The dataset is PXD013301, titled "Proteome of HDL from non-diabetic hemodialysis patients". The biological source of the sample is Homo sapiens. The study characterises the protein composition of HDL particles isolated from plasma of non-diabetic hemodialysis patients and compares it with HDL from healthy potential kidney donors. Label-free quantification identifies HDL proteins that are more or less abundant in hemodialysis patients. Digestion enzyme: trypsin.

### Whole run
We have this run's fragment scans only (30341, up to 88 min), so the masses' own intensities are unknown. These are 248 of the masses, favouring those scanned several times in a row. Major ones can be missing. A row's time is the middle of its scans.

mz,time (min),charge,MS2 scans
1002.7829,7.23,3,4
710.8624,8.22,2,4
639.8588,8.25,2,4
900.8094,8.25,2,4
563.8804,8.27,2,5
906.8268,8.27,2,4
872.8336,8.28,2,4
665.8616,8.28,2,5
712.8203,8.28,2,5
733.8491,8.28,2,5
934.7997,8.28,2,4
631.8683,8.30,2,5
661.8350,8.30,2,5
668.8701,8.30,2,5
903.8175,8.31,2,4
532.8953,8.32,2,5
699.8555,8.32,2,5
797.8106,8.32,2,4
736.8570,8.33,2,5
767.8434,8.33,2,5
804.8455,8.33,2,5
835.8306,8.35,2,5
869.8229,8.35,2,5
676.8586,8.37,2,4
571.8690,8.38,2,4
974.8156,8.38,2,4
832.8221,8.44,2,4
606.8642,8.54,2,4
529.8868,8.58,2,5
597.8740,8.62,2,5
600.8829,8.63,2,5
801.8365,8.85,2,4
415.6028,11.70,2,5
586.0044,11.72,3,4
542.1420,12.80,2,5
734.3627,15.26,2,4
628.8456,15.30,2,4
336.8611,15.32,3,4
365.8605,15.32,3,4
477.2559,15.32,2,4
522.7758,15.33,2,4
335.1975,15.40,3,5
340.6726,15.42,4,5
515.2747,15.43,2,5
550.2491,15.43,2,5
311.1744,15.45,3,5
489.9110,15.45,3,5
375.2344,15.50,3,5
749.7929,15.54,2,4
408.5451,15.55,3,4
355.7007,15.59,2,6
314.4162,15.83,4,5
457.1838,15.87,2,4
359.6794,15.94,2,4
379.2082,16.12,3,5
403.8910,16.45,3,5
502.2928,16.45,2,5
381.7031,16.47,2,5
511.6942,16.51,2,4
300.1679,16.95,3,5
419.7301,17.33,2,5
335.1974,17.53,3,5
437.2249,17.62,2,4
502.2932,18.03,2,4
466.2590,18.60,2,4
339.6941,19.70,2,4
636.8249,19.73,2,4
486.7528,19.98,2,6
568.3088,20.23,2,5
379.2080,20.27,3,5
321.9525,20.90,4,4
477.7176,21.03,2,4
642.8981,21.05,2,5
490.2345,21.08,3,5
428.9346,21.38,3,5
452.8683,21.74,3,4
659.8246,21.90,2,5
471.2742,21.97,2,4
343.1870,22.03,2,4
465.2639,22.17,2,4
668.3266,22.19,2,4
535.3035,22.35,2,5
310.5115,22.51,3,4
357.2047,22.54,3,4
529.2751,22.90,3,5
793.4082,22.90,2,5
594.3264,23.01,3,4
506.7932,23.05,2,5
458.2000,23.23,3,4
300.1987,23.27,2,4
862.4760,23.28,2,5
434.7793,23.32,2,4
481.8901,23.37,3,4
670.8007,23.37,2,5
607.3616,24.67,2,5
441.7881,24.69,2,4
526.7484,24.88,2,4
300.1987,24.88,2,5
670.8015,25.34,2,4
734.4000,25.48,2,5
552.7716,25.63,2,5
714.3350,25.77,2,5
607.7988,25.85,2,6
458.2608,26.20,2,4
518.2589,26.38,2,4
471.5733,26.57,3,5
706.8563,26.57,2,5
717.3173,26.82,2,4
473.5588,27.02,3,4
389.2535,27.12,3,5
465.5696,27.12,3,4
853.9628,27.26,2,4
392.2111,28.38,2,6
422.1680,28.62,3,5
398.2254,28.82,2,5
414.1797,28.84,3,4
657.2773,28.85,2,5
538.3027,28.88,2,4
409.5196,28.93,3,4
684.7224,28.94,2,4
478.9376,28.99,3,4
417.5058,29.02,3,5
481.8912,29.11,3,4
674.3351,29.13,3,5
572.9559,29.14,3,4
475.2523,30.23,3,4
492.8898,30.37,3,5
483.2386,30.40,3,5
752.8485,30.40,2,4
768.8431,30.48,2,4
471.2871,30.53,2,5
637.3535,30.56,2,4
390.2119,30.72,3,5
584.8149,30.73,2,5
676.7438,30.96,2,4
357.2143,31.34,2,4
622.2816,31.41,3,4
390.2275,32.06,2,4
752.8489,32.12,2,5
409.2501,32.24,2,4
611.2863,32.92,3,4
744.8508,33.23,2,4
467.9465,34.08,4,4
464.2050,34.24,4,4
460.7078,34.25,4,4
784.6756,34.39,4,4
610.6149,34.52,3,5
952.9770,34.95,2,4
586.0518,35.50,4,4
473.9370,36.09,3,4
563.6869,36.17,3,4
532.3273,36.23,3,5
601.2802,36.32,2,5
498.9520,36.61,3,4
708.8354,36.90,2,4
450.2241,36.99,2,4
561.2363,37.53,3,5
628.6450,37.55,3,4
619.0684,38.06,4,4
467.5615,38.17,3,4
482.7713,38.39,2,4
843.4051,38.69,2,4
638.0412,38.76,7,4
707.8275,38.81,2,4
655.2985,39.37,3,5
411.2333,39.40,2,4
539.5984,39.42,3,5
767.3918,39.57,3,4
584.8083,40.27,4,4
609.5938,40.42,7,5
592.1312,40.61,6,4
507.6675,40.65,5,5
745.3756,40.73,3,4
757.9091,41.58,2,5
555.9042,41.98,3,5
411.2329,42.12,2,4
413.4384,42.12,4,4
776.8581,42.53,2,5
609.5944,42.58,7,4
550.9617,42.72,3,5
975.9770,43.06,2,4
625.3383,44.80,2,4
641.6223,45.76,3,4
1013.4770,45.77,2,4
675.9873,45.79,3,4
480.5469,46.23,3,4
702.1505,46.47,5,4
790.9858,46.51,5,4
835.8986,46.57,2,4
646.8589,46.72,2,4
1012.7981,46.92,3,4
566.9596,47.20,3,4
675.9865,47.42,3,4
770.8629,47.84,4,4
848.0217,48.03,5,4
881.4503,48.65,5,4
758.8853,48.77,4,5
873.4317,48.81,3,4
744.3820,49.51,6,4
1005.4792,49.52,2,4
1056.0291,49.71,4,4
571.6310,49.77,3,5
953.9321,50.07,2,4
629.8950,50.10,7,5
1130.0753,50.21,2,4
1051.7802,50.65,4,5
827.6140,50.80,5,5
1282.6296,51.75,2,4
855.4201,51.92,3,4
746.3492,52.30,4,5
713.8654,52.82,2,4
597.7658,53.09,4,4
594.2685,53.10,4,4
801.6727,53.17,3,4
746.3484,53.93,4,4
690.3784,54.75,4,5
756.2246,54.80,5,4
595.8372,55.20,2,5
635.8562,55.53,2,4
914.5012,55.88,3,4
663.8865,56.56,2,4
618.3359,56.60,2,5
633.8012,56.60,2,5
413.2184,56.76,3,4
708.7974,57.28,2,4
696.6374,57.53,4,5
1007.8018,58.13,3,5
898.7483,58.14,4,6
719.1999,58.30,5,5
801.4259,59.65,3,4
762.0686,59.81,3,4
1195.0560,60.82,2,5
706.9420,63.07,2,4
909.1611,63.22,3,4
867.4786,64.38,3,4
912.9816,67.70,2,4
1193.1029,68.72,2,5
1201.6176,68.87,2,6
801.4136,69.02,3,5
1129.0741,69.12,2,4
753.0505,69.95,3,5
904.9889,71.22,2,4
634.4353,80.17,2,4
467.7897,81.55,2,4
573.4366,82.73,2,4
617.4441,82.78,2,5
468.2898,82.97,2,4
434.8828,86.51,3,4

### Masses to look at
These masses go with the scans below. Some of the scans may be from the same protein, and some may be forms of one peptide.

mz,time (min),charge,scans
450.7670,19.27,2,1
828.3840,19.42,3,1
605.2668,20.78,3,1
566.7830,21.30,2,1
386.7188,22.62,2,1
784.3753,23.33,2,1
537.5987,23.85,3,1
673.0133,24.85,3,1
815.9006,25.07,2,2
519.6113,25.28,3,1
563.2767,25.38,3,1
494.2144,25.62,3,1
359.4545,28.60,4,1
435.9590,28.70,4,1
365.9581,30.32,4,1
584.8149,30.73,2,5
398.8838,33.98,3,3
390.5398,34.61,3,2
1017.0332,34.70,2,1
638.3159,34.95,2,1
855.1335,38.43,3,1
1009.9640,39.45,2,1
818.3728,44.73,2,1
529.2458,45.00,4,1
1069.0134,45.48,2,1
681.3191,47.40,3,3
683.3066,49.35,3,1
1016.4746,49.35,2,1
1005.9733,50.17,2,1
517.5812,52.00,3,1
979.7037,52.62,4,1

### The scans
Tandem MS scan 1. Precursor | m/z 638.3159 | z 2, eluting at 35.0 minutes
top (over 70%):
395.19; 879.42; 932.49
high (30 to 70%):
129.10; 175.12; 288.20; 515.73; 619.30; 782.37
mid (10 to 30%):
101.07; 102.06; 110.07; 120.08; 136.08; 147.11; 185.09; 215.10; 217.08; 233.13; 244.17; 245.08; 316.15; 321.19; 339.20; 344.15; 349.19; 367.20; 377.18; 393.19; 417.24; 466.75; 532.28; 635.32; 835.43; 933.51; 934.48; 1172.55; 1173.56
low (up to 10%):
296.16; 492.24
First choice: VN[Deamidated]EPSILEMSR 98%
Peak annotations:
* 102.06 = Imm-E
* 175.12 = y1
* 215.10 = b2
* 316.15 = a3
* 344.15 = b3
* 393.19 = y3
* 466.75 = y8++
* 635.32 = y5
* 835.43 = y7
* 932.49 = y8

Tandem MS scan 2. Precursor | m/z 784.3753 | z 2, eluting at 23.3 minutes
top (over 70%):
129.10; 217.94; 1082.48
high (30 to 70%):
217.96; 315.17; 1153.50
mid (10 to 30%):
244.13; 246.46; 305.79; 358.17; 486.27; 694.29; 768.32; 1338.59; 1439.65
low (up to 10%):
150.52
First choice: KTGQAPGFSYTDAN[Ammonia-loss]K 75%
Peak annotations:
* 129.10 = y1-H2O
* 244.13 = y2
* 315.17 = y3
* 358.17 = TGQA internal
* 486.27 = b5
* 694.29 = y6
* 1082.48 = y10
* 1153.50 = y11
* 1338.59 = y13
* 1439.65 = y14

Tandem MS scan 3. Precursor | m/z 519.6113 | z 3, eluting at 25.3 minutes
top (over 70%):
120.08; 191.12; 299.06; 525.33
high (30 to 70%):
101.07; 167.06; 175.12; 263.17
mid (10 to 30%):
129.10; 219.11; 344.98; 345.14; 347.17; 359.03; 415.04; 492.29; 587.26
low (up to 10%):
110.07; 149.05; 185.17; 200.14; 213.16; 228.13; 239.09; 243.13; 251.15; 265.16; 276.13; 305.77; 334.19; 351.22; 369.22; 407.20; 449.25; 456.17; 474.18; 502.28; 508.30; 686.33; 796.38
First choice: AFQVIETQDPPRR 90%
Peak annotations:
* 101.07 = Imm-Q
* 120.08 = Imm-F
* 175.12 = y1
* 185.17 = VI-CO internal
* 191.12 = a2
* 200.14 = QV-CO internal
* 213.16 = VI internal
* 219.11 = b2
* 228.13 = QV internal
* 243.13 = IE internal
* 263.17 = y4++
* 276.13 = FQ internal
* 345.14 = TQD internal
* 347.17 = b3
* 351.22 = PPR internal
* 474.18 = ETQD internal
* 508.30 = y4-NH3
* 525.33 = y4

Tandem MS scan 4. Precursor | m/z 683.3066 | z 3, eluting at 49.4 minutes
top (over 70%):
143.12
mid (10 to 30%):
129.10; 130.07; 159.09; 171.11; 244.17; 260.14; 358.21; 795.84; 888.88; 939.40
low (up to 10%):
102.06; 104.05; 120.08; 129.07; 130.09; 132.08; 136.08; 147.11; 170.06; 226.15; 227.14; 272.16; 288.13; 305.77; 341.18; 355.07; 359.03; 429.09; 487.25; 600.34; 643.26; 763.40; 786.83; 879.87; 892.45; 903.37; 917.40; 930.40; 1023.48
First choice: GITWGEETLMEYLENPK, carrying a potassium ion in place of a proton (+37.956 Da) at an undetermined site 90%
Peak annotations:
* 102.06 = Imm-E
* 104.05 = Imm-M
* 129.10 = y1-H2O
* 130.09 = y1-NH3
* 136.08 = Imm-Y
* 143.12 = a2
* 147.11 = y1
* 159.09 = Imm-W
* 171.11 = b2
* 226.15 = y2-H2O
* 227.14 = y2-NH3
* 244.17 = y2
* 260.14 = TW-CO internal
* 272.16 = b3
* 288.13 = TW internal
* 341.18 = y3-NH3
* 358.21 = y3
* 487.25 = y4
* 600.34 = y5
* 763.40 = y6
* 786.83 = y13-H2O++
* 795.84 = y13++
* 879.87 = y14-H2O++
* 888.88 = y14++
* 892.45 = y7
* 930.40 = y15-H2O++
* 939.40 = y15++
* 1023.48 = y8

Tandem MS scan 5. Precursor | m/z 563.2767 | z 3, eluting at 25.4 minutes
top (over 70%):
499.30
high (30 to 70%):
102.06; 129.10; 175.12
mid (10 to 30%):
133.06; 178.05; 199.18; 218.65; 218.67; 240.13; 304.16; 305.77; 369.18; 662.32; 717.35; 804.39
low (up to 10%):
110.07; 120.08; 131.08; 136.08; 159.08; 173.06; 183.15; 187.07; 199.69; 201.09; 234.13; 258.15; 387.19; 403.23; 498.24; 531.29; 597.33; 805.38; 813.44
First choice: [Carbamidomethyl]-VTEPISAESGEQVER 75%
Peak annotations:
* 102.06 = Imm-E
* 129.10 = a1
* 131.08 = SA-CO internal
* 159.08 = SA internal
* 175.12 = y1
* 187.07 = GE internal
* 201.09 = AE internal
* 240.13 = b2-H2O
* 258.15 = b2
* 304.16 = y2
* 369.18 = b3-H2O
* 387.19 = b3
* 403.23 = y3
* 531.29 = y4
* 597.33 = b5
* 717.35 = y6
* 804.39 = y7

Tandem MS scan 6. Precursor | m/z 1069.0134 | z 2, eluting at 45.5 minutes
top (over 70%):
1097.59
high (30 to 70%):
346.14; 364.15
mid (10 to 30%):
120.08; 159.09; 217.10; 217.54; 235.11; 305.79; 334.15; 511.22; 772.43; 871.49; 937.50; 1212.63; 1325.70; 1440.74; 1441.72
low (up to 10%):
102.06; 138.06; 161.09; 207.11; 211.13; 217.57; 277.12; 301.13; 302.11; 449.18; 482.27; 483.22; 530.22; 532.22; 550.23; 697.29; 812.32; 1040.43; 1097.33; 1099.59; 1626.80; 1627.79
First choice: FSEFWDLDPEVRPTSAVAA 99%
Peak annotations:
* 102.06 = Imm-E
* 120.08 = Imm-F
* 159.09 = Imm-W
* 161.09 = y2
* 207.11 = a2
* 217.10 = b2-H2O
* 235.11 = b2
* 277.12 = EF internal
* 302.11 = WD internal
* 334.15 = FW internal
* 346.14 = b3-H2O
* 364.15 = b3
* 449.18 = FWD internal
* 482.27 = PEVR internal
* 483.22 = a4
* 511.22 = b4
* 530.22 = WDLD internal
* 550.23 = SEFW internal
* 697.29 = b5
* 772.43 = y8
* 812.32 = b6
* 871.49 = y9
* 1040.43 = b8
* 1097.59 = y11
* 1212.63 = y12
* 1325.70 = y13
* 1440.74 = y14
* 1626.80 = y15

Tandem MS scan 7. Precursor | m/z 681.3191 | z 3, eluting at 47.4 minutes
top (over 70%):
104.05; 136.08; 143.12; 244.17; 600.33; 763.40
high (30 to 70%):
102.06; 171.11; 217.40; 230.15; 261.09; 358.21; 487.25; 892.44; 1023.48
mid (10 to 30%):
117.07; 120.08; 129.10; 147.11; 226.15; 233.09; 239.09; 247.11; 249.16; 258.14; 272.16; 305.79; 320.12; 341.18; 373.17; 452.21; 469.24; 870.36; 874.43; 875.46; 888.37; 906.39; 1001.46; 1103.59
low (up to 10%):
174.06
Against scan 4, the neutral mass is about 5.96 Da lighter. Recurring here: that scan's y1, y2, y3, y4, y5, y6, y7 and y8.
First choice: GITW[Dioxidation]GEETLMEYLENPK 85%
Peak annotations:
* 102.06 = Imm-E
* 104.05 = Imm-M
* 129.10 = y1-H2O
* 136.08 = Imm-Y
* 143.12 = a2
* 147.11 = y1
* 171.11 = b2
* 226.15 = y2-H2O
* 233.09 = ME-CO internal
* 244.17 = y2
* 261.09 = ME internal
* 272.16 = b3
* 320.12 = TW[Dioxidation] internal
* 341.18 = y3-NH3
* 358.21 = y3
* 469.24 = y4-H2O
* 487.25 = y4
* 600.33 = y5
* 763.40 = y6
* 874.43 = y7-H2O
* 888.37 = b8-H2O
* 892.44 = y7
* 906.39 = b8
* 1001.46 = b9-H2O
* 1023.48 = y8

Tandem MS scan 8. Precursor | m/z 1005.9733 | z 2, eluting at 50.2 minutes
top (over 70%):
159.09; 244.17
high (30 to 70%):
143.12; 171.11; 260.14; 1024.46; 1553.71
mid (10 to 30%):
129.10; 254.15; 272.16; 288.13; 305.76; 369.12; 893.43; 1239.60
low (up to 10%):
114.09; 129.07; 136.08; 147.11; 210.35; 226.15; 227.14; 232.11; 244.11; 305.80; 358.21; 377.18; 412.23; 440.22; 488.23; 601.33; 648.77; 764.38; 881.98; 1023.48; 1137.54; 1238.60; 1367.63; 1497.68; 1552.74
Compared with scan 7, the neutral mass is about 31.00 Da lighter. The peaks in common include scan 7's b2, b3, y1 and y2.
First choice: GITWGEETLMEYLEN[Deamidated]PK 80%
Peak annotations:
* 129.10 = y1-H2O
* 136.08 = Imm-Y
* 143.12 = a2
* 147.11 = y1
* 159.09 = Imm-W
* 171.11 = b2
* 226.15 = y2-H2O
* 227.14 = y2-NH3
* 244.11 = WG internal
* 244.17 = y2
* 254.15 = b3-H2O
* 260.14 = TW-CO internal
* 272.16 = b3
* 288.13 = TW internal
* 488.23 = y4
* 601.33 = y5
* 764.38 = y6
* 893.43 = y7
* 1024.46 = y8
* 1137.54 = y9
* 1238.60 = y10
* 1239.60 = y10 13C
* 1367.63 = y11
* 1553.71 = y13

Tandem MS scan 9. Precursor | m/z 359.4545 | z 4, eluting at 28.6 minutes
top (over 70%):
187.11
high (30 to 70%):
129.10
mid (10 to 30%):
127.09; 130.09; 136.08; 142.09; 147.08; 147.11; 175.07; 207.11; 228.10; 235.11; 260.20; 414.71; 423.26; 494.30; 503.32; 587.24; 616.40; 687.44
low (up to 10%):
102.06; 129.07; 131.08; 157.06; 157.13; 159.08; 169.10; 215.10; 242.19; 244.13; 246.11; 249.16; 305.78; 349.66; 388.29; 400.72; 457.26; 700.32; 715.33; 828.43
First choice: KGEREDLIAYLK 99%
Peak annotations:
* 102.06 = Imm-E
* 129.10 = y1-H2O
* 130.09 = y1-NH3
* 136.08 = Imm-Y
* 147.11 = y1
* 169.10 = b2-NH3
* 242.19 = y2-H2O
* 260.20 = y2
* 349.66 = b6-NH3++
* 414.71 = b7++
* 423.26 = y3
* 494.30 = y4
* 715.33 = b6
* 828.43 = b7

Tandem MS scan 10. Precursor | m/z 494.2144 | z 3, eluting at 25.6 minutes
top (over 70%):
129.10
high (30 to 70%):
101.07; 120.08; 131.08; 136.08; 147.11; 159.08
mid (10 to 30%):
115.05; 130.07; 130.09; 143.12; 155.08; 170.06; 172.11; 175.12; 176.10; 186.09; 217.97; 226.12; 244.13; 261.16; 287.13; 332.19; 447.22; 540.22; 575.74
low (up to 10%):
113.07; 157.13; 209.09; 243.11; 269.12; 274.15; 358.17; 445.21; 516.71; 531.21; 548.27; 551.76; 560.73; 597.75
First choice: not identified

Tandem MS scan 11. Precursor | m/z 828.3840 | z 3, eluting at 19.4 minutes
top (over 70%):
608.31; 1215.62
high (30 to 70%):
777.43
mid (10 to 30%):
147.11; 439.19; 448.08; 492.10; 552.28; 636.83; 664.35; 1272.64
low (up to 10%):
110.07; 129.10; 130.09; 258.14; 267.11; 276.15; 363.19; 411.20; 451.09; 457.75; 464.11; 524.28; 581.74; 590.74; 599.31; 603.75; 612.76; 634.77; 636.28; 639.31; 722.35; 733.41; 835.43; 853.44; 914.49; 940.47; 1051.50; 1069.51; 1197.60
First choice: none found

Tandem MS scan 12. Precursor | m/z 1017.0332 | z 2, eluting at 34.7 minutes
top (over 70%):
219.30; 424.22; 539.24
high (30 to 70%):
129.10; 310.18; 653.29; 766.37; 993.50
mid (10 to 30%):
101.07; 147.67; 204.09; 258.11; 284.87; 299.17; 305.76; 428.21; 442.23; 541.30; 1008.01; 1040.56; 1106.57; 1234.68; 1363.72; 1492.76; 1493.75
First choice: VAQELEEKLNILNN[Deamidated]NYK 65%; or VAQELEEKLNILNNN[Deamidated]YK 30%
The fragments leave the site open.
Peak annotations under the best match:
* 101.07 = Imm-Q
* 129.10 = y1-H2O
* 258.11 = QE internal
* 299.17 = b3
* 310.18 = y2
* 424.22 = y3
* 428.21 = b4
* 442.23 = AQEL internal
* 539.24 = y4
* 541.30 = b5
* 653.29 = y5
* 766.37 = y6
* 993.50 = y8
* 1008.01 = prec-H2O++
* 1040.56 = b9
* 1106.57 = y9
* 1234.68 = y10
* 1363.72 = y11
* 1492.76 = y12
* 1493.75 = y12 13C

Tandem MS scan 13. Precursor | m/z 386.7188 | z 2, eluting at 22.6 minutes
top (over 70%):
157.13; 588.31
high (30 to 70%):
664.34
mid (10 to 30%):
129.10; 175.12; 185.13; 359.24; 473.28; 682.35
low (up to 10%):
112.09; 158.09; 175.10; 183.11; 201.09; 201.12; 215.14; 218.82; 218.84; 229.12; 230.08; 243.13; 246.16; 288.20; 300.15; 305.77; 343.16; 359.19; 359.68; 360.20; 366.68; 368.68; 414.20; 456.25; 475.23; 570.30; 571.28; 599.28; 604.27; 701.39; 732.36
First choice: ALDNLAR 99%
Peak annotations:
* 112.09 = Imm-R-NH3
* 157.13 = a2
* 158.09 = y1-NH3
* 175.12 = y1
* 185.13 = b2
* 230.08 = DN internal
* 246.16 = y2
* 300.15 = b3
* 343.16 = LDN internal
* 359.24 = y3
* 414.20 = b4
* 456.25 = y4-NH3
* 473.28 = y4
* 570.30 = y5-H2O
* 571.28 = y5-NH3
* 588.31 = y5
* 701.39 = y6

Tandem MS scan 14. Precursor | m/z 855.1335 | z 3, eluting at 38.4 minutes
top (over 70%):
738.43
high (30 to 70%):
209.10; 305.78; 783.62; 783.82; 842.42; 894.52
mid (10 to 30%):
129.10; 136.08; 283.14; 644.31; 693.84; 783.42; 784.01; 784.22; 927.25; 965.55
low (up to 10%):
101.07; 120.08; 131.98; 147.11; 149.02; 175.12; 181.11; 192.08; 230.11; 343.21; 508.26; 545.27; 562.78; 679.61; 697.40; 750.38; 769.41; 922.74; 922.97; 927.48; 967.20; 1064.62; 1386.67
First choice: ATFASHVQPGQYVLVAGVPGLQPAR 90%
Peak annotations:
* 101.07 = Imm-Q
* 120.08 = Imm-F
* 136.08 = Imm-Y
* 175.12 = y1
* 283.14 = QPG internal
* 343.21 = y3
* 545.27 = PGQYV internal
* 562.78 = b11++
* 644.31 = b12++
* 693.84 = b13++
* 738.43 = y7
* 750.38 = b14++
* 842.42 = b8
* 894.52 = y9
* 965.55 = y10
* 1064.62 = y11
* 1386.67 = b13

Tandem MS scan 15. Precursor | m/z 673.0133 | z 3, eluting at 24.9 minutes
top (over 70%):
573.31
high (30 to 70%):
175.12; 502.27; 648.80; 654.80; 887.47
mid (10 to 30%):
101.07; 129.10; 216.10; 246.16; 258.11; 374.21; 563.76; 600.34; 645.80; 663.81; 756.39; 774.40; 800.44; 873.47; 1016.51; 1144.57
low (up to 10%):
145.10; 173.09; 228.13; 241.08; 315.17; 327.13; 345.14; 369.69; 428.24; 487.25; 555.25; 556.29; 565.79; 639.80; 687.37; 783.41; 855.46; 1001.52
First choice: TAKDALSSVQESQVAQQAR 99%
Peak annotations:
* 101.07 = Imm-Q
* 145.10 = a2
* 173.09 = b2
* 175.12 = y1
* 216.10 = SQ internal
* 228.13 = VQ internal
* 246.16 = y2
* 258.11 = QE internal
* 315.17 = AKD internal
* 327.13 = QES-H2O internal
* 345.14 = QES internal
* 374.21 = y3
* 487.25 = b5
* 502.27 = y4
* 556.29 = y5-NH3
* 565.79 = b11++
* 573.31 = y5
* 600.34 = b6
* 687.37 = b7
* 756.39 = b8-H2O
* 774.40 = b8
* 783.41 = y7-NH3
* 800.44 = y7
* 855.46 = b9-H2O
* 873.47 = b9
* 887.47 = y8
* 1001.52 = b10
* 1016.51 = y9
* 1144.57 = y10

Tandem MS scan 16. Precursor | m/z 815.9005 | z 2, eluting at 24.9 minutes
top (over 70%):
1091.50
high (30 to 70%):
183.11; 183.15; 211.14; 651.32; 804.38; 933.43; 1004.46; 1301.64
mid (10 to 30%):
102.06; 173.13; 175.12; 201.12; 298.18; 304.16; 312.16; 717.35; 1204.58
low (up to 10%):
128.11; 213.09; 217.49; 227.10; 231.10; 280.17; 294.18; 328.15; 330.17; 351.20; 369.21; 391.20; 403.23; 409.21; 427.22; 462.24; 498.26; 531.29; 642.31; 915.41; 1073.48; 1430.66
First choice: VTEPISAESGEQVER 99%
Peak annotations:
* 102.06 = Imm-E
* 173.13 = a2
* 175.12 = y1
* 183.11 = b2-H2O
* 183.15 = PI-CO internal
* 201.12 = b2
* 211.14 = PI internal
* 213.09 = TE-H2O internal
* 227.10 = EP internal
* 231.10 = TE internal
* 280.17 = PIS-H2O internal
* 298.18 = PIS internal
* 304.16 = y2
* 312.16 = b3-H2O
* 328.15 = TEP internal
* 330.17 = b3
* 369.21 = PISA internal
* 403.23 = y3
* 409.21 = b4-H2O
* 427.22 = b4
* 498.26 = PISAE internal
* 531.29 = y4
* 651.32 = y12++
* 717.35 = y6
* 804.38 = y7
* 915.41 = y8-H2O
* 933.43 = y8
* 1004.46 = y9
* 1073.48 = y10-H2O
* 1091.50 = y10
* 1204.58 = y11
* 1301.64 = y12

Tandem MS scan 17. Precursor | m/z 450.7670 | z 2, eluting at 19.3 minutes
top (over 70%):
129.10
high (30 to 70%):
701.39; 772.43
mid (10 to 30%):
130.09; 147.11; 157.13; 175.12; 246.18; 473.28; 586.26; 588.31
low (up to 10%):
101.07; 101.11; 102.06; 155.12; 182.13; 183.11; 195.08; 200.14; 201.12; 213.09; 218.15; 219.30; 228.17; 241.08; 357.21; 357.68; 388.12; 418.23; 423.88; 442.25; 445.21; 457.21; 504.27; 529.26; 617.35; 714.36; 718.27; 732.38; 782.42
Against scan 13, this peptide measures about 128.10 Da heavier. Recurring here: that scan's y1, y4, y5 and y6.
First choice: KALDNLAR 99%
Peak annotations:
* 101.11 = a1
* 175.12 = y1
* 182.13 = b2-H2O
* 183.11 = b2-NH3
* 200.14 = b2
* 442.25 = prec-NH3++
* 473.28 = y4
* 588.31 = y5
* 701.39 = y6
* 772.43 = y7

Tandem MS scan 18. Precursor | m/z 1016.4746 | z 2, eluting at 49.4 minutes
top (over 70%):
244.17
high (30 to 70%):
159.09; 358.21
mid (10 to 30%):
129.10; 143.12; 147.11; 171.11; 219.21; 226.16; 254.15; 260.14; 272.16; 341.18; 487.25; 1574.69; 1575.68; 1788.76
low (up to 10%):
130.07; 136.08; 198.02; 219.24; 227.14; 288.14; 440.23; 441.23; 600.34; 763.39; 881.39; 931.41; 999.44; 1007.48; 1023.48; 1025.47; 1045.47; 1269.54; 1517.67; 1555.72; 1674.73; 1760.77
Against scan 7, the neutral mass is about 10.00 Da lighter. The peaks in common include that scan's b3, y1, y2, y3, y4, y5, y6 and y8.
First choice: GITWGEETLMEYLENPK + a sodium ion in place of a proton (+21.982 Da) (site open) 90%
Peak annotations:
* 129.10 = y1-H2O
* 136.08 = Imm-Y
* 143.12 = a2
* 147.11 = y1
* 159.09 = Imm-W
* 171.11 = b2
* 226.16 = y2-H2O
* 227.14 = y2-NH3
* 244.17 = y2
* 254.15 = b3-H2O
* 272.16 = b3
* 341.18 = y3-NH3
* 358.21 = y3
* 440.23 = b4-H2O
* 487.25 = y4
* 600.34 = y5
* 763.39 = y6
* 931.41 = y15++
* 1023.48 = y8
* 1269.54 = b11
* 1517.67 = y12
* 1574.69 = y13
* 1575.68 = y13 13C
* 1674.73 = b14
* 1760.77 = y14
* 1788.76 = b15

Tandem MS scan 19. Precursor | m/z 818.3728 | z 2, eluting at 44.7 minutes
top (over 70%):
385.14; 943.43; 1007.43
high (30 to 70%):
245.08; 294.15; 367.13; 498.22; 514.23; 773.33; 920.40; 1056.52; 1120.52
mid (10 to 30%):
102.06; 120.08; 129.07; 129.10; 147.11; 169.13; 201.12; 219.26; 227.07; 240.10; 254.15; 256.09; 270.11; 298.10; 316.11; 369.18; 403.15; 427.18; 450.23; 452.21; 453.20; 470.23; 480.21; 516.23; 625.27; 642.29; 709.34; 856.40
First choice: EDASLLSFMQGYM[Oxidation]K 99%
Peak annotations:
* 102.06 = a1
* 120.08 = Imm-F
* 129.10 = y1-H2O
* 147.11 = y1
* 201.12 = SL internal
* 227.07 = b2-H2O
* 245.08 = b2
* 294.15 = y2
* 298.10 = b3-H2O
* 316.11 = b3
* 385.14 = b4-H2O
* 403.15 = b4
* 450.23 = y4-CH4SO
* 498.22 = b5-H2O
* 514.23 = y4
* 516.23 = b5
* 625.27 = y5-NH3
* 642.29 = y5
* 773.33 = y6
* 856.40 = y7-CH4SO
* 920.40 = y7
* 943.43 = y8-CH4SO
* 1007.43 = y8
* 1056.52 = y9-CH4SO
* 1120.52 = y9

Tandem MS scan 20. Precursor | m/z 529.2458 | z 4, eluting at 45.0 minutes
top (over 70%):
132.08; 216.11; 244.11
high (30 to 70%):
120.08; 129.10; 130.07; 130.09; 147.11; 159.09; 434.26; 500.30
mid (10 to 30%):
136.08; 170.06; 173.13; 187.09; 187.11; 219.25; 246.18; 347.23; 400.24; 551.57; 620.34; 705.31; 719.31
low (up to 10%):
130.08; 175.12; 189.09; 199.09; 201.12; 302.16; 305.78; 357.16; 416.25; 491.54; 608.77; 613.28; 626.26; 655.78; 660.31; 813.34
First choice: GWVTDGFSSLKDYWSTVK and a potassium ion in place of a proton (+37.956 Da), position not fixed by the fragments 40%
Peak annotations:
* 120.08 = Imm-F
* 129.10 = y1-H2O
* 130.09 = y1-NH3
* 136.08 = Imm-Y
* 147.11 = y1
* 159.09 = Imm-W
* 173.13 = VT-CO internal
* 189.09 = ST internal
* 201.12 = VT internal
* 216.11 = a2
* 244.11 = b2
* 246.18 = y2
* 302.16 = y5-NH3++
* 347.23 = y3
* 416.25 = y4-H2O
* 434.26 = y4
* 620.34 = y5

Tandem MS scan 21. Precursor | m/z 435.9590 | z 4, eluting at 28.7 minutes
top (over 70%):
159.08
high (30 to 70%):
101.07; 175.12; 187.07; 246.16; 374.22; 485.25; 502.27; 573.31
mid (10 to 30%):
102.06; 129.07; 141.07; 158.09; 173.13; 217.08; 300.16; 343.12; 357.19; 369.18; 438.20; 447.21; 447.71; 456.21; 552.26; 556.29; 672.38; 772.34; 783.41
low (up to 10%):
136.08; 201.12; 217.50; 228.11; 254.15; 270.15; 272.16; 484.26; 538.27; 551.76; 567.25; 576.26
Relative to scan 15, this peptide measures about 276.21 Da lighter. The peaks in common include that scan's y1, y2, y3, y4 and y5.
First choice: DALSSVQESQVAQQAR + an aluminium ion in place of three protons (+23.958 Da) (site open) 90%
Peak annotations:
* 101.07 = Imm-Q
* 158.09 = y1-NH3
* 159.08 = a2
* 173.13 = LS-CO internal
* 175.12 = y1
* 187.07 = b2
* 201.12 = LS internal
* 246.16 = y2
* 272.16 = a3
* 300.16 = b3
* 357.19 = y3-NH3
* 369.18 = b4-H2O
* 374.22 = y3
* 456.21 = b5-H2O
* 484.26 = y4-H2O
* 485.25 = y4-NH3
* 502.27 = y4
* 556.29 = y5-NH3
* 573.31 = y5
* 576.26 = y10-NH3++
* 672.38 = y6
* 783.41 = y7-NH3

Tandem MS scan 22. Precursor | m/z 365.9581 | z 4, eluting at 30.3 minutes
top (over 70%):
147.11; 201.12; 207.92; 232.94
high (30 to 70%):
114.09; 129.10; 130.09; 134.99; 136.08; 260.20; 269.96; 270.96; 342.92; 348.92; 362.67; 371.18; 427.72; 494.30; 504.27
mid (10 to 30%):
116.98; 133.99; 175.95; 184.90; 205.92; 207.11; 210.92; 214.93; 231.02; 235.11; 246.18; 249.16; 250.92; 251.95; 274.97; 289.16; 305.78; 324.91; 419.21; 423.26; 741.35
Against scan 9, this peptide measures about 26.01 Da heavier. Shared peaks include scan 9's y1, y2, y3 and y4. Shifted by that mass, divided by the ion's charge: scan 9's b6 to 741.35, b7++ to 427.72.
First choice: [Delta:H(2)C(2)]-KGEREDLIAYLK 85%
Peak annotations:
* 129.10 = y1-H2O
* 130.09 = y1-NH3
* 136.08 = Imm-Y
* 147.11 = y1
* 260.20 = y2
* 362.67 = b6-NH3++
* 371.18 = b6++
* 419.21 = b7-NH3++
* 423.26 = y3
* 427.72 = b7++
* 494.30 = y4
* 741.35 = b6

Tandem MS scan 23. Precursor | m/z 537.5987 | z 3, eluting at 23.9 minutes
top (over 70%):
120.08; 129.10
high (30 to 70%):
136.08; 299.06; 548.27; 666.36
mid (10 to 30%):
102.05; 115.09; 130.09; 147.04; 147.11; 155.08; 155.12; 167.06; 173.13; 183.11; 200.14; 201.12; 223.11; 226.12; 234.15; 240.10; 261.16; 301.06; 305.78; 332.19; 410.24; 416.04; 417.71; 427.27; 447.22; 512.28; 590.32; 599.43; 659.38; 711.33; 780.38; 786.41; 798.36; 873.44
First choice: [Delta:H(2)C(2)]-KTGQAPGFSYTDANK 85%
Peak annotations:
* 120.08 = Imm-F
* 129.10 = y1-H2O
* 130.09 = y1-NH3
* 136.08 = Imm-Y
* 147.11 = y1
* 155.08 = PG internal
* 155.12 = b1
* 226.12 = APG internal
* 261.16 = y2
* 332.19 = y3
* 447.22 = y4
* 512.28 = b5
* 548.27 = y5
* 666.36 = b7
* 711.33 = y6
* 798.36 = y7

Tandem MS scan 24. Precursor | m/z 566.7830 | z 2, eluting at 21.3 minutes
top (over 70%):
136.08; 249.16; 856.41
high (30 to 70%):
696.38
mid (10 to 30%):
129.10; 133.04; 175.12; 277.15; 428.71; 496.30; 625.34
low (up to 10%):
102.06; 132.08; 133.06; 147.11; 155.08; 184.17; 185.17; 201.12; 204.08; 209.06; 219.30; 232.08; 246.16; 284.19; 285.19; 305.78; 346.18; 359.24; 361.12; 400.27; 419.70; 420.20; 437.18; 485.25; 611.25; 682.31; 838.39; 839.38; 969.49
First choice: YIC[Carbamidomethyl]AEHLAR 99%
Peak annotations:
* 102.06 = Imm-E
* 133.04 = Imm-C(cam)
* 136.08 = Imm-Y
* 175.12 = y1
* 204.08 = C[Carbamidomethyl]A-CO internal
* 232.08 = C[Carbamidomethyl]A internal
* 246.16 = y2
* 249.16 = a2
* 277.15 = b2
* 359.24 = y3
* 361.12 = C[Carbamidomethyl]AE internal
* 419.70 = y7-H2O++
* 420.20 = y7-NH3++
* 428.71 = y7++
* 437.18 = b3
* 485.25 = y8++
* 496.30 = y4
* 625.34 = y5
* 696.38 = y6
* 838.39 = y7-H2O
* 839.38 = y7-NH3
* 856.41 = y7
* 969.49 = y8

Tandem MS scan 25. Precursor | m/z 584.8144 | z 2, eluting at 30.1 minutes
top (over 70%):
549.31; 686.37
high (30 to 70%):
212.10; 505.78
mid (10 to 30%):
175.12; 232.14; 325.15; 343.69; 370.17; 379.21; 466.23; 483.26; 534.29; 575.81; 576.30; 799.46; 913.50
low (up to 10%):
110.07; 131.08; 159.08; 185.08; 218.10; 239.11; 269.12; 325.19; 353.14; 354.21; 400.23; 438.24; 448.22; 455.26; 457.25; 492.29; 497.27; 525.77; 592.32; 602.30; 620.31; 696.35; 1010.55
First choice: TGPNLHGLFGR 99%
Peak annotations:
* 110.07 = Imm-H
* 131.08 = a2
* 159.08 = b2
* 175.12 = y1
* 212.10 = PN internal
* 232.14 = y2
* 269.12 = GPN internal
* 325.19 = PNL internal
* 343.69 = y6++
* 353.14 = b4-NH3
* 370.17 = b4
* 379.21 = y3
* 400.23 = y7++
* 455.26 = a5
* 457.25 = y8++
* 466.23 = b5-NH3
* 483.26 = b5
* 492.29 = y4
* 497.27 = y9-NH3++
* 505.78 = y9++
* 525.77 = y10-NH3++
* 534.29 = y10++
* 549.31 = y5
* 575.81 = prec-H2O++
* 576.30 = prec-NH3++
* 592.32 = a6
* 602.30 = b6-H2O
* 620.31 = b6
* 686.37 = y6
* 799.46 = y7
* 913.50 = y8
* 1010.55 = y9

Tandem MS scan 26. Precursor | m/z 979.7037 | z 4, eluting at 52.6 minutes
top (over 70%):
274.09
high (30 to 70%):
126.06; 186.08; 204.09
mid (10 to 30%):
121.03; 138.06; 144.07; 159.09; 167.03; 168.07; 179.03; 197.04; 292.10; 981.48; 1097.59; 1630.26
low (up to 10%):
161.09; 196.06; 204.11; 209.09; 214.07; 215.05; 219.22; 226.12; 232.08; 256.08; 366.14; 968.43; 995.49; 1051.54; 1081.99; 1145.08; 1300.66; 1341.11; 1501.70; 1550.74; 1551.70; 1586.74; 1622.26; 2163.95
First choice: unknown

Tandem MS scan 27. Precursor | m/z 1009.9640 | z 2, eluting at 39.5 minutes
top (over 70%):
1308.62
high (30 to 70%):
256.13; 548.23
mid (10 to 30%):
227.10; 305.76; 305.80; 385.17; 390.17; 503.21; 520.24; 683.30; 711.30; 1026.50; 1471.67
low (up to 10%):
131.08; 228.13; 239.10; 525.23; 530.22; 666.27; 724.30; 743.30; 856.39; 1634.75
First choice: [Carbamidomethyl]-TPEYYPNAGLIMNYC[Carbamidomethyl]R 40%
Peak annotations:
* 131.08 = a1
* 227.10 = PE internal
* 228.13 = a2
* 256.13 = b2
* 385.17 = b3
* 390.17 = PEY internal
* 520.24 = a4
* 530.22 = b4-H2O
* 548.23 = b4
* 683.30 = a5
* 711.30 = b5
* 743.30 = y5
* 856.39 = y6
* 1026.50 = y8
* 1308.62 = y11
* 1471.67 = y12
* 1634.75 = y13

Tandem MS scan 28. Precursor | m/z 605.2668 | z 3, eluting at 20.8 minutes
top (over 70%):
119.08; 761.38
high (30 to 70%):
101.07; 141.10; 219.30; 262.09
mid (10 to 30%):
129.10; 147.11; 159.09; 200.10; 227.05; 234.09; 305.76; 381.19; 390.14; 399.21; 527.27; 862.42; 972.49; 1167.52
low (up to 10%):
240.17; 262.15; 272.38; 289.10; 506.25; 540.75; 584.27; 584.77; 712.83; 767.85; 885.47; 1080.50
First choice: TC[Carbamidomethyl]QAWSSMTPHQHSR 99%
Peak annotations:
* 101.07 = Imm-Q
* 159.09 = Imm-W
* 200.10 = QA internal
* 234.09 = a2
* 262.09 = b2
* 262.15 = y2
* 289.10 = C[Carbamidomethyl]Q internal
* 381.19 = y6++
* 390.14 = b3
* 399.21 = y3
* 527.27 = y4
* 540.75 = y9++
* 584.27 = y10++
* 584.77 = y10++ 13C
* 712.83 = y12++
* 761.38 = y6
* 767.85 = y13-H2O++
* 862.42 = y7
* 1080.50 = y9
* 1167.52 = y10

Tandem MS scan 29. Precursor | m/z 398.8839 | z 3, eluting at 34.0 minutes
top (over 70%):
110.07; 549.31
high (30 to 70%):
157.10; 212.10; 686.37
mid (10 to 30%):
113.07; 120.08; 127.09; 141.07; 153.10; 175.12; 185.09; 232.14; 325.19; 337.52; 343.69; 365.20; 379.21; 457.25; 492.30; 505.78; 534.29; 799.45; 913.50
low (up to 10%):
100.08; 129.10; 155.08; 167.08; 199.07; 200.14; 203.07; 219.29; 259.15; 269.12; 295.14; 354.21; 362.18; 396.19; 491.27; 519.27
Relative to scan 25, this peptide measures about 26.02 Da heavier. Shared peaks include that scan's y4, y5, y6, y6++, y8, y8++, y9++ and y10++. Shifted by that mass: that scan's b2 to 185.09, b4 to 396.19.
First choice: [Delta:H(2)C(2)]-TGPNLHGLFGR 85%
Peak annotations:
* 100.08 = a1
* 110.07 = Imm-H
* 120.08 = Imm-F
* 127.09 = GP-CO internal
* 155.08 = GP internal
* 157.10 = a2
* 167.08 = b2-H2O
* 175.12 = y1
* 185.09 = b2
* 212.10 = PN internal
* 232.14 = y2
* 269.12 = GPN internal
* 325.19 = PNL internal
* 337.52 = y9+++
* 343.69 = y6++
* 362.18 = y3-NH3
* 379.21 = y3
* 396.19 = b4
* 457.25 = y8++
* 492.30 = y4
* 505.78 = y9++
* 519.27 = PNLHG internal
* 534.29 = y10++
* 549.31 = y5
* 686.37 = y6
* 913.50 = y8

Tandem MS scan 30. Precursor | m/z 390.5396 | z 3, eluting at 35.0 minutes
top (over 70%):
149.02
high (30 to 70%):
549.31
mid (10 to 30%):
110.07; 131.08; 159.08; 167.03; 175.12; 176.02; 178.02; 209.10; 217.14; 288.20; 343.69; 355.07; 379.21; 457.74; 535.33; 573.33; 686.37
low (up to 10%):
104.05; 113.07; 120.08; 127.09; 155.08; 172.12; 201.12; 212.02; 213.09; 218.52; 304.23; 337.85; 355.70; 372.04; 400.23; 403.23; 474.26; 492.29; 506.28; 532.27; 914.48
Compared with scan 25, this peptide measures about 0.98 Da heavier. The peaks in common include scan 25's b2, y1, y3, y4, y5, y6, y6++ and y7++. Shifted by that mass, divided by the ion's charge: that scan's y8 to 914.48, y8++ to 457.74.
First choice: TGPN[Deamidated]LHGLFGR 99%
Peak annotations:
* 110.07 = Imm-H
* 120.08 = Imm-F
* 131.08 = a2
* 159.08 = b2
* 175.12 = y1
* 337.85 = y9+++
* 343.69 = y6++
* 379.21 = y3
* 400.23 = y7++
* 457.74 = y8++
* 492.29 = y4
* 549.31 = y5
* 686.37 = y6
* 914.48 = y8

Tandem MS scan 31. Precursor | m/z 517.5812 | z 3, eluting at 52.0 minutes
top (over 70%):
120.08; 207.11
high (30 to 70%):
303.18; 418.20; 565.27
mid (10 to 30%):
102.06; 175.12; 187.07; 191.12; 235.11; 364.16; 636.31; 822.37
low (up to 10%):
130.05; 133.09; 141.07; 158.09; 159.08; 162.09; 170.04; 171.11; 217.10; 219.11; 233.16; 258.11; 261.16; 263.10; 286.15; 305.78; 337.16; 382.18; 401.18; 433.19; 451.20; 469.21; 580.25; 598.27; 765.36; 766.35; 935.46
First choice: SFFSFLGEAFDGAR 99%
Peak annotations:
* 102.06 = Imm-E
* 120.08 = Imm-F
* 158.09 = y1-NH3
* 159.08 = GE-CO internal
* 171.11 = LG internal
* 175.12 = y1
* 187.07 = GE internal
* 191.12 = AF-CO internal
* 207.11 = a2
* 217.10 = b2-H2O
* 219.11 = AF internal
* 233.16 = FL-CO internal
* 235.11 = b2
* 258.11 = GEA internal
* 261.16 = FL internal
* 263.10 = FD internal
* 286.15 = y3-NH3
* 303.18 = y3
* 364.16 = b3-H2O
* 382.18 = b3
* 401.18 = y4-NH3
* 418.20 = y4
* 451.20 = b4-H2O
* 469.21 = b4
* 565.27 = y5
* 598.27 = b5-H2O
* 636.31 = y6
* 765.36 = y7
* 822.37 = y8
* 935.46 = y9

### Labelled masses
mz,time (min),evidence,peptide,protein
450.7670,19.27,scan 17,KALDNLAR,APOL1
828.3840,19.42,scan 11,not assigned,-
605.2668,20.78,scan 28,TC[Carbamidomethyl]QAWSSMTPHQHSR,LPA (or a close relative)
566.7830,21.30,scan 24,YIC[Carbamidomethyl]AEHLAR,LPA
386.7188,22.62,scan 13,ALDNLAR,APOL1
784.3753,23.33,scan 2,KTGQAPGFSYTDAN[Ammonia-loss]K (uncertain),"CYCS of Bos taurus, a contaminant, if the peptide is right"
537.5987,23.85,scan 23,[Delta:H(2)C(2)]-KTGQAPGFSYTDANK,"CYCS of Bos taurus, a contaminant"
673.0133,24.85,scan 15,TAKDALSSVQESQVAQQAR,APOC3
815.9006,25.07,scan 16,VTEPISAESGEQVER,APOL1
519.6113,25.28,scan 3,AFQVIETQDPPRR,IHH
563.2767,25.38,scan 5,[Carbamidomethyl]-VTEPISAESGEQVER (uncertain),"APOL1, if the peptide is right"
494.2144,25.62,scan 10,not assigned,-
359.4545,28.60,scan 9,KGEREDLIAYLK,"CYCS of Bos taurus, a contaminant"
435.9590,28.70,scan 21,"DALSSVQESQVAQQAR plus an aluminium ion in place of three protons (+23.958 Da), site not determined",APOC3
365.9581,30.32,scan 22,[Delta:H(2)C(2)]-KGEREDLIAYLK,"CYCS of Bos taurus, a contaminant"
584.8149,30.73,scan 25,TGPNLHGLFGR,"CYCS of Bos taurus, a contaminant"
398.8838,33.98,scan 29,[Delta:H(2)C(2)]-TGPNLHGLFGR,"CYCS of Bos taurus, a contaminant"
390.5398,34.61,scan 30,TGPN[Deamidated]LHGLFGR,"CYCS of Bos taurus, a contaminant"
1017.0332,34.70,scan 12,VAQELEEKLNILNN[Deamidated]NYK (site uncertain),APOL1
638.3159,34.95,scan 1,VN[Deamidated]EPSILEMSR,APOL1
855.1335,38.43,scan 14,ATFASHVQPGQYVLVAGVPGLQPAR,IHH
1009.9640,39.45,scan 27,[Carbamidomethyl]-TPEYYPNAGLIMNYC[Carbamidomethyl]R (only a guess),"LPA, if the peptide is right"
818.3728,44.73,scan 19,EDASLLSFMQGYM[Oxidation]K,APOC3
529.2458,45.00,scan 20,"GWVTDGFSSLKDYWSTVK and a potassium ion in place of a proton (+37.956 Da), position not fixed by the fragments (only a guess)","APOC3, if the peptide is right"
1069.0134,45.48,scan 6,FSEFWDLDPEVRPTSAVAA,APOC3
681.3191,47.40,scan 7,GITW[Dioxidation]GEETLMEYLENPK,"CYCS of Bos taurus, a contaminant"
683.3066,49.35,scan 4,"GITWGEETLMEYLENPK, carrying a potassium ion in place of a proton (+37.956 Da) at an undetermined site","CYCS of Bos taurus, a contaminant"
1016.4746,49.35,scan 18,GITWGEETLMEYLENPK + a sodium ion in place of a proton (+21.982 Da) (site open),"CYCS of Bos taurus, a contaminant"
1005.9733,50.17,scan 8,GITWGEETLMEYLEN[Deamidated]PK (uncertain),"CYCS of Bos taurus, a contaminant, if the peptide is right"
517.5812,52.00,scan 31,SFFSFLGEAFDGAR,SAA1 (or a close relative)
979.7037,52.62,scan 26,not assigned,-

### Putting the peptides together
- Scans 1, 12, 13, 16 and 17: 5 peptides of Apolipoprotein L1 (APOL1, O14791). These scans cover residues 113-120, 306-331 and 374-390 of its 398 residues. Scan 5 may belong here too.
- Scans 3 and 14: 2 peptides of Indian hedgehog protein (IHH, Q14623). These scans cover residues 256-268 and 292-316 of its 411 residues.
- Scans 4, 7, 9, 18, 22, 23, 25, 29 and 30: 4 peptides of Cytochrome c (CYCS, P62894, Bos taurus), a common contaminant. These scans cover residues 29-54, 57-73 and 89-100 of its 105 residues. Scans 2 and 8 may belong here too.
- Scans 6, 15, 19 and 21: 4 peptides of Apolipoprotein C-III (APOC3, P02656). These scans cover residues 24-37, 42-60 and 81-99 of its 99 residues. Scan 20 may belong here too.
- Scans 24 and 28: 2 peptides of Apolipoprotein(a) (LPA, P08519). These scans cover residues 1074-1088 and 1973-1981 of its 2040 residues. 1 of the peptides could also come from a close relative. Scan 27 may belong here too.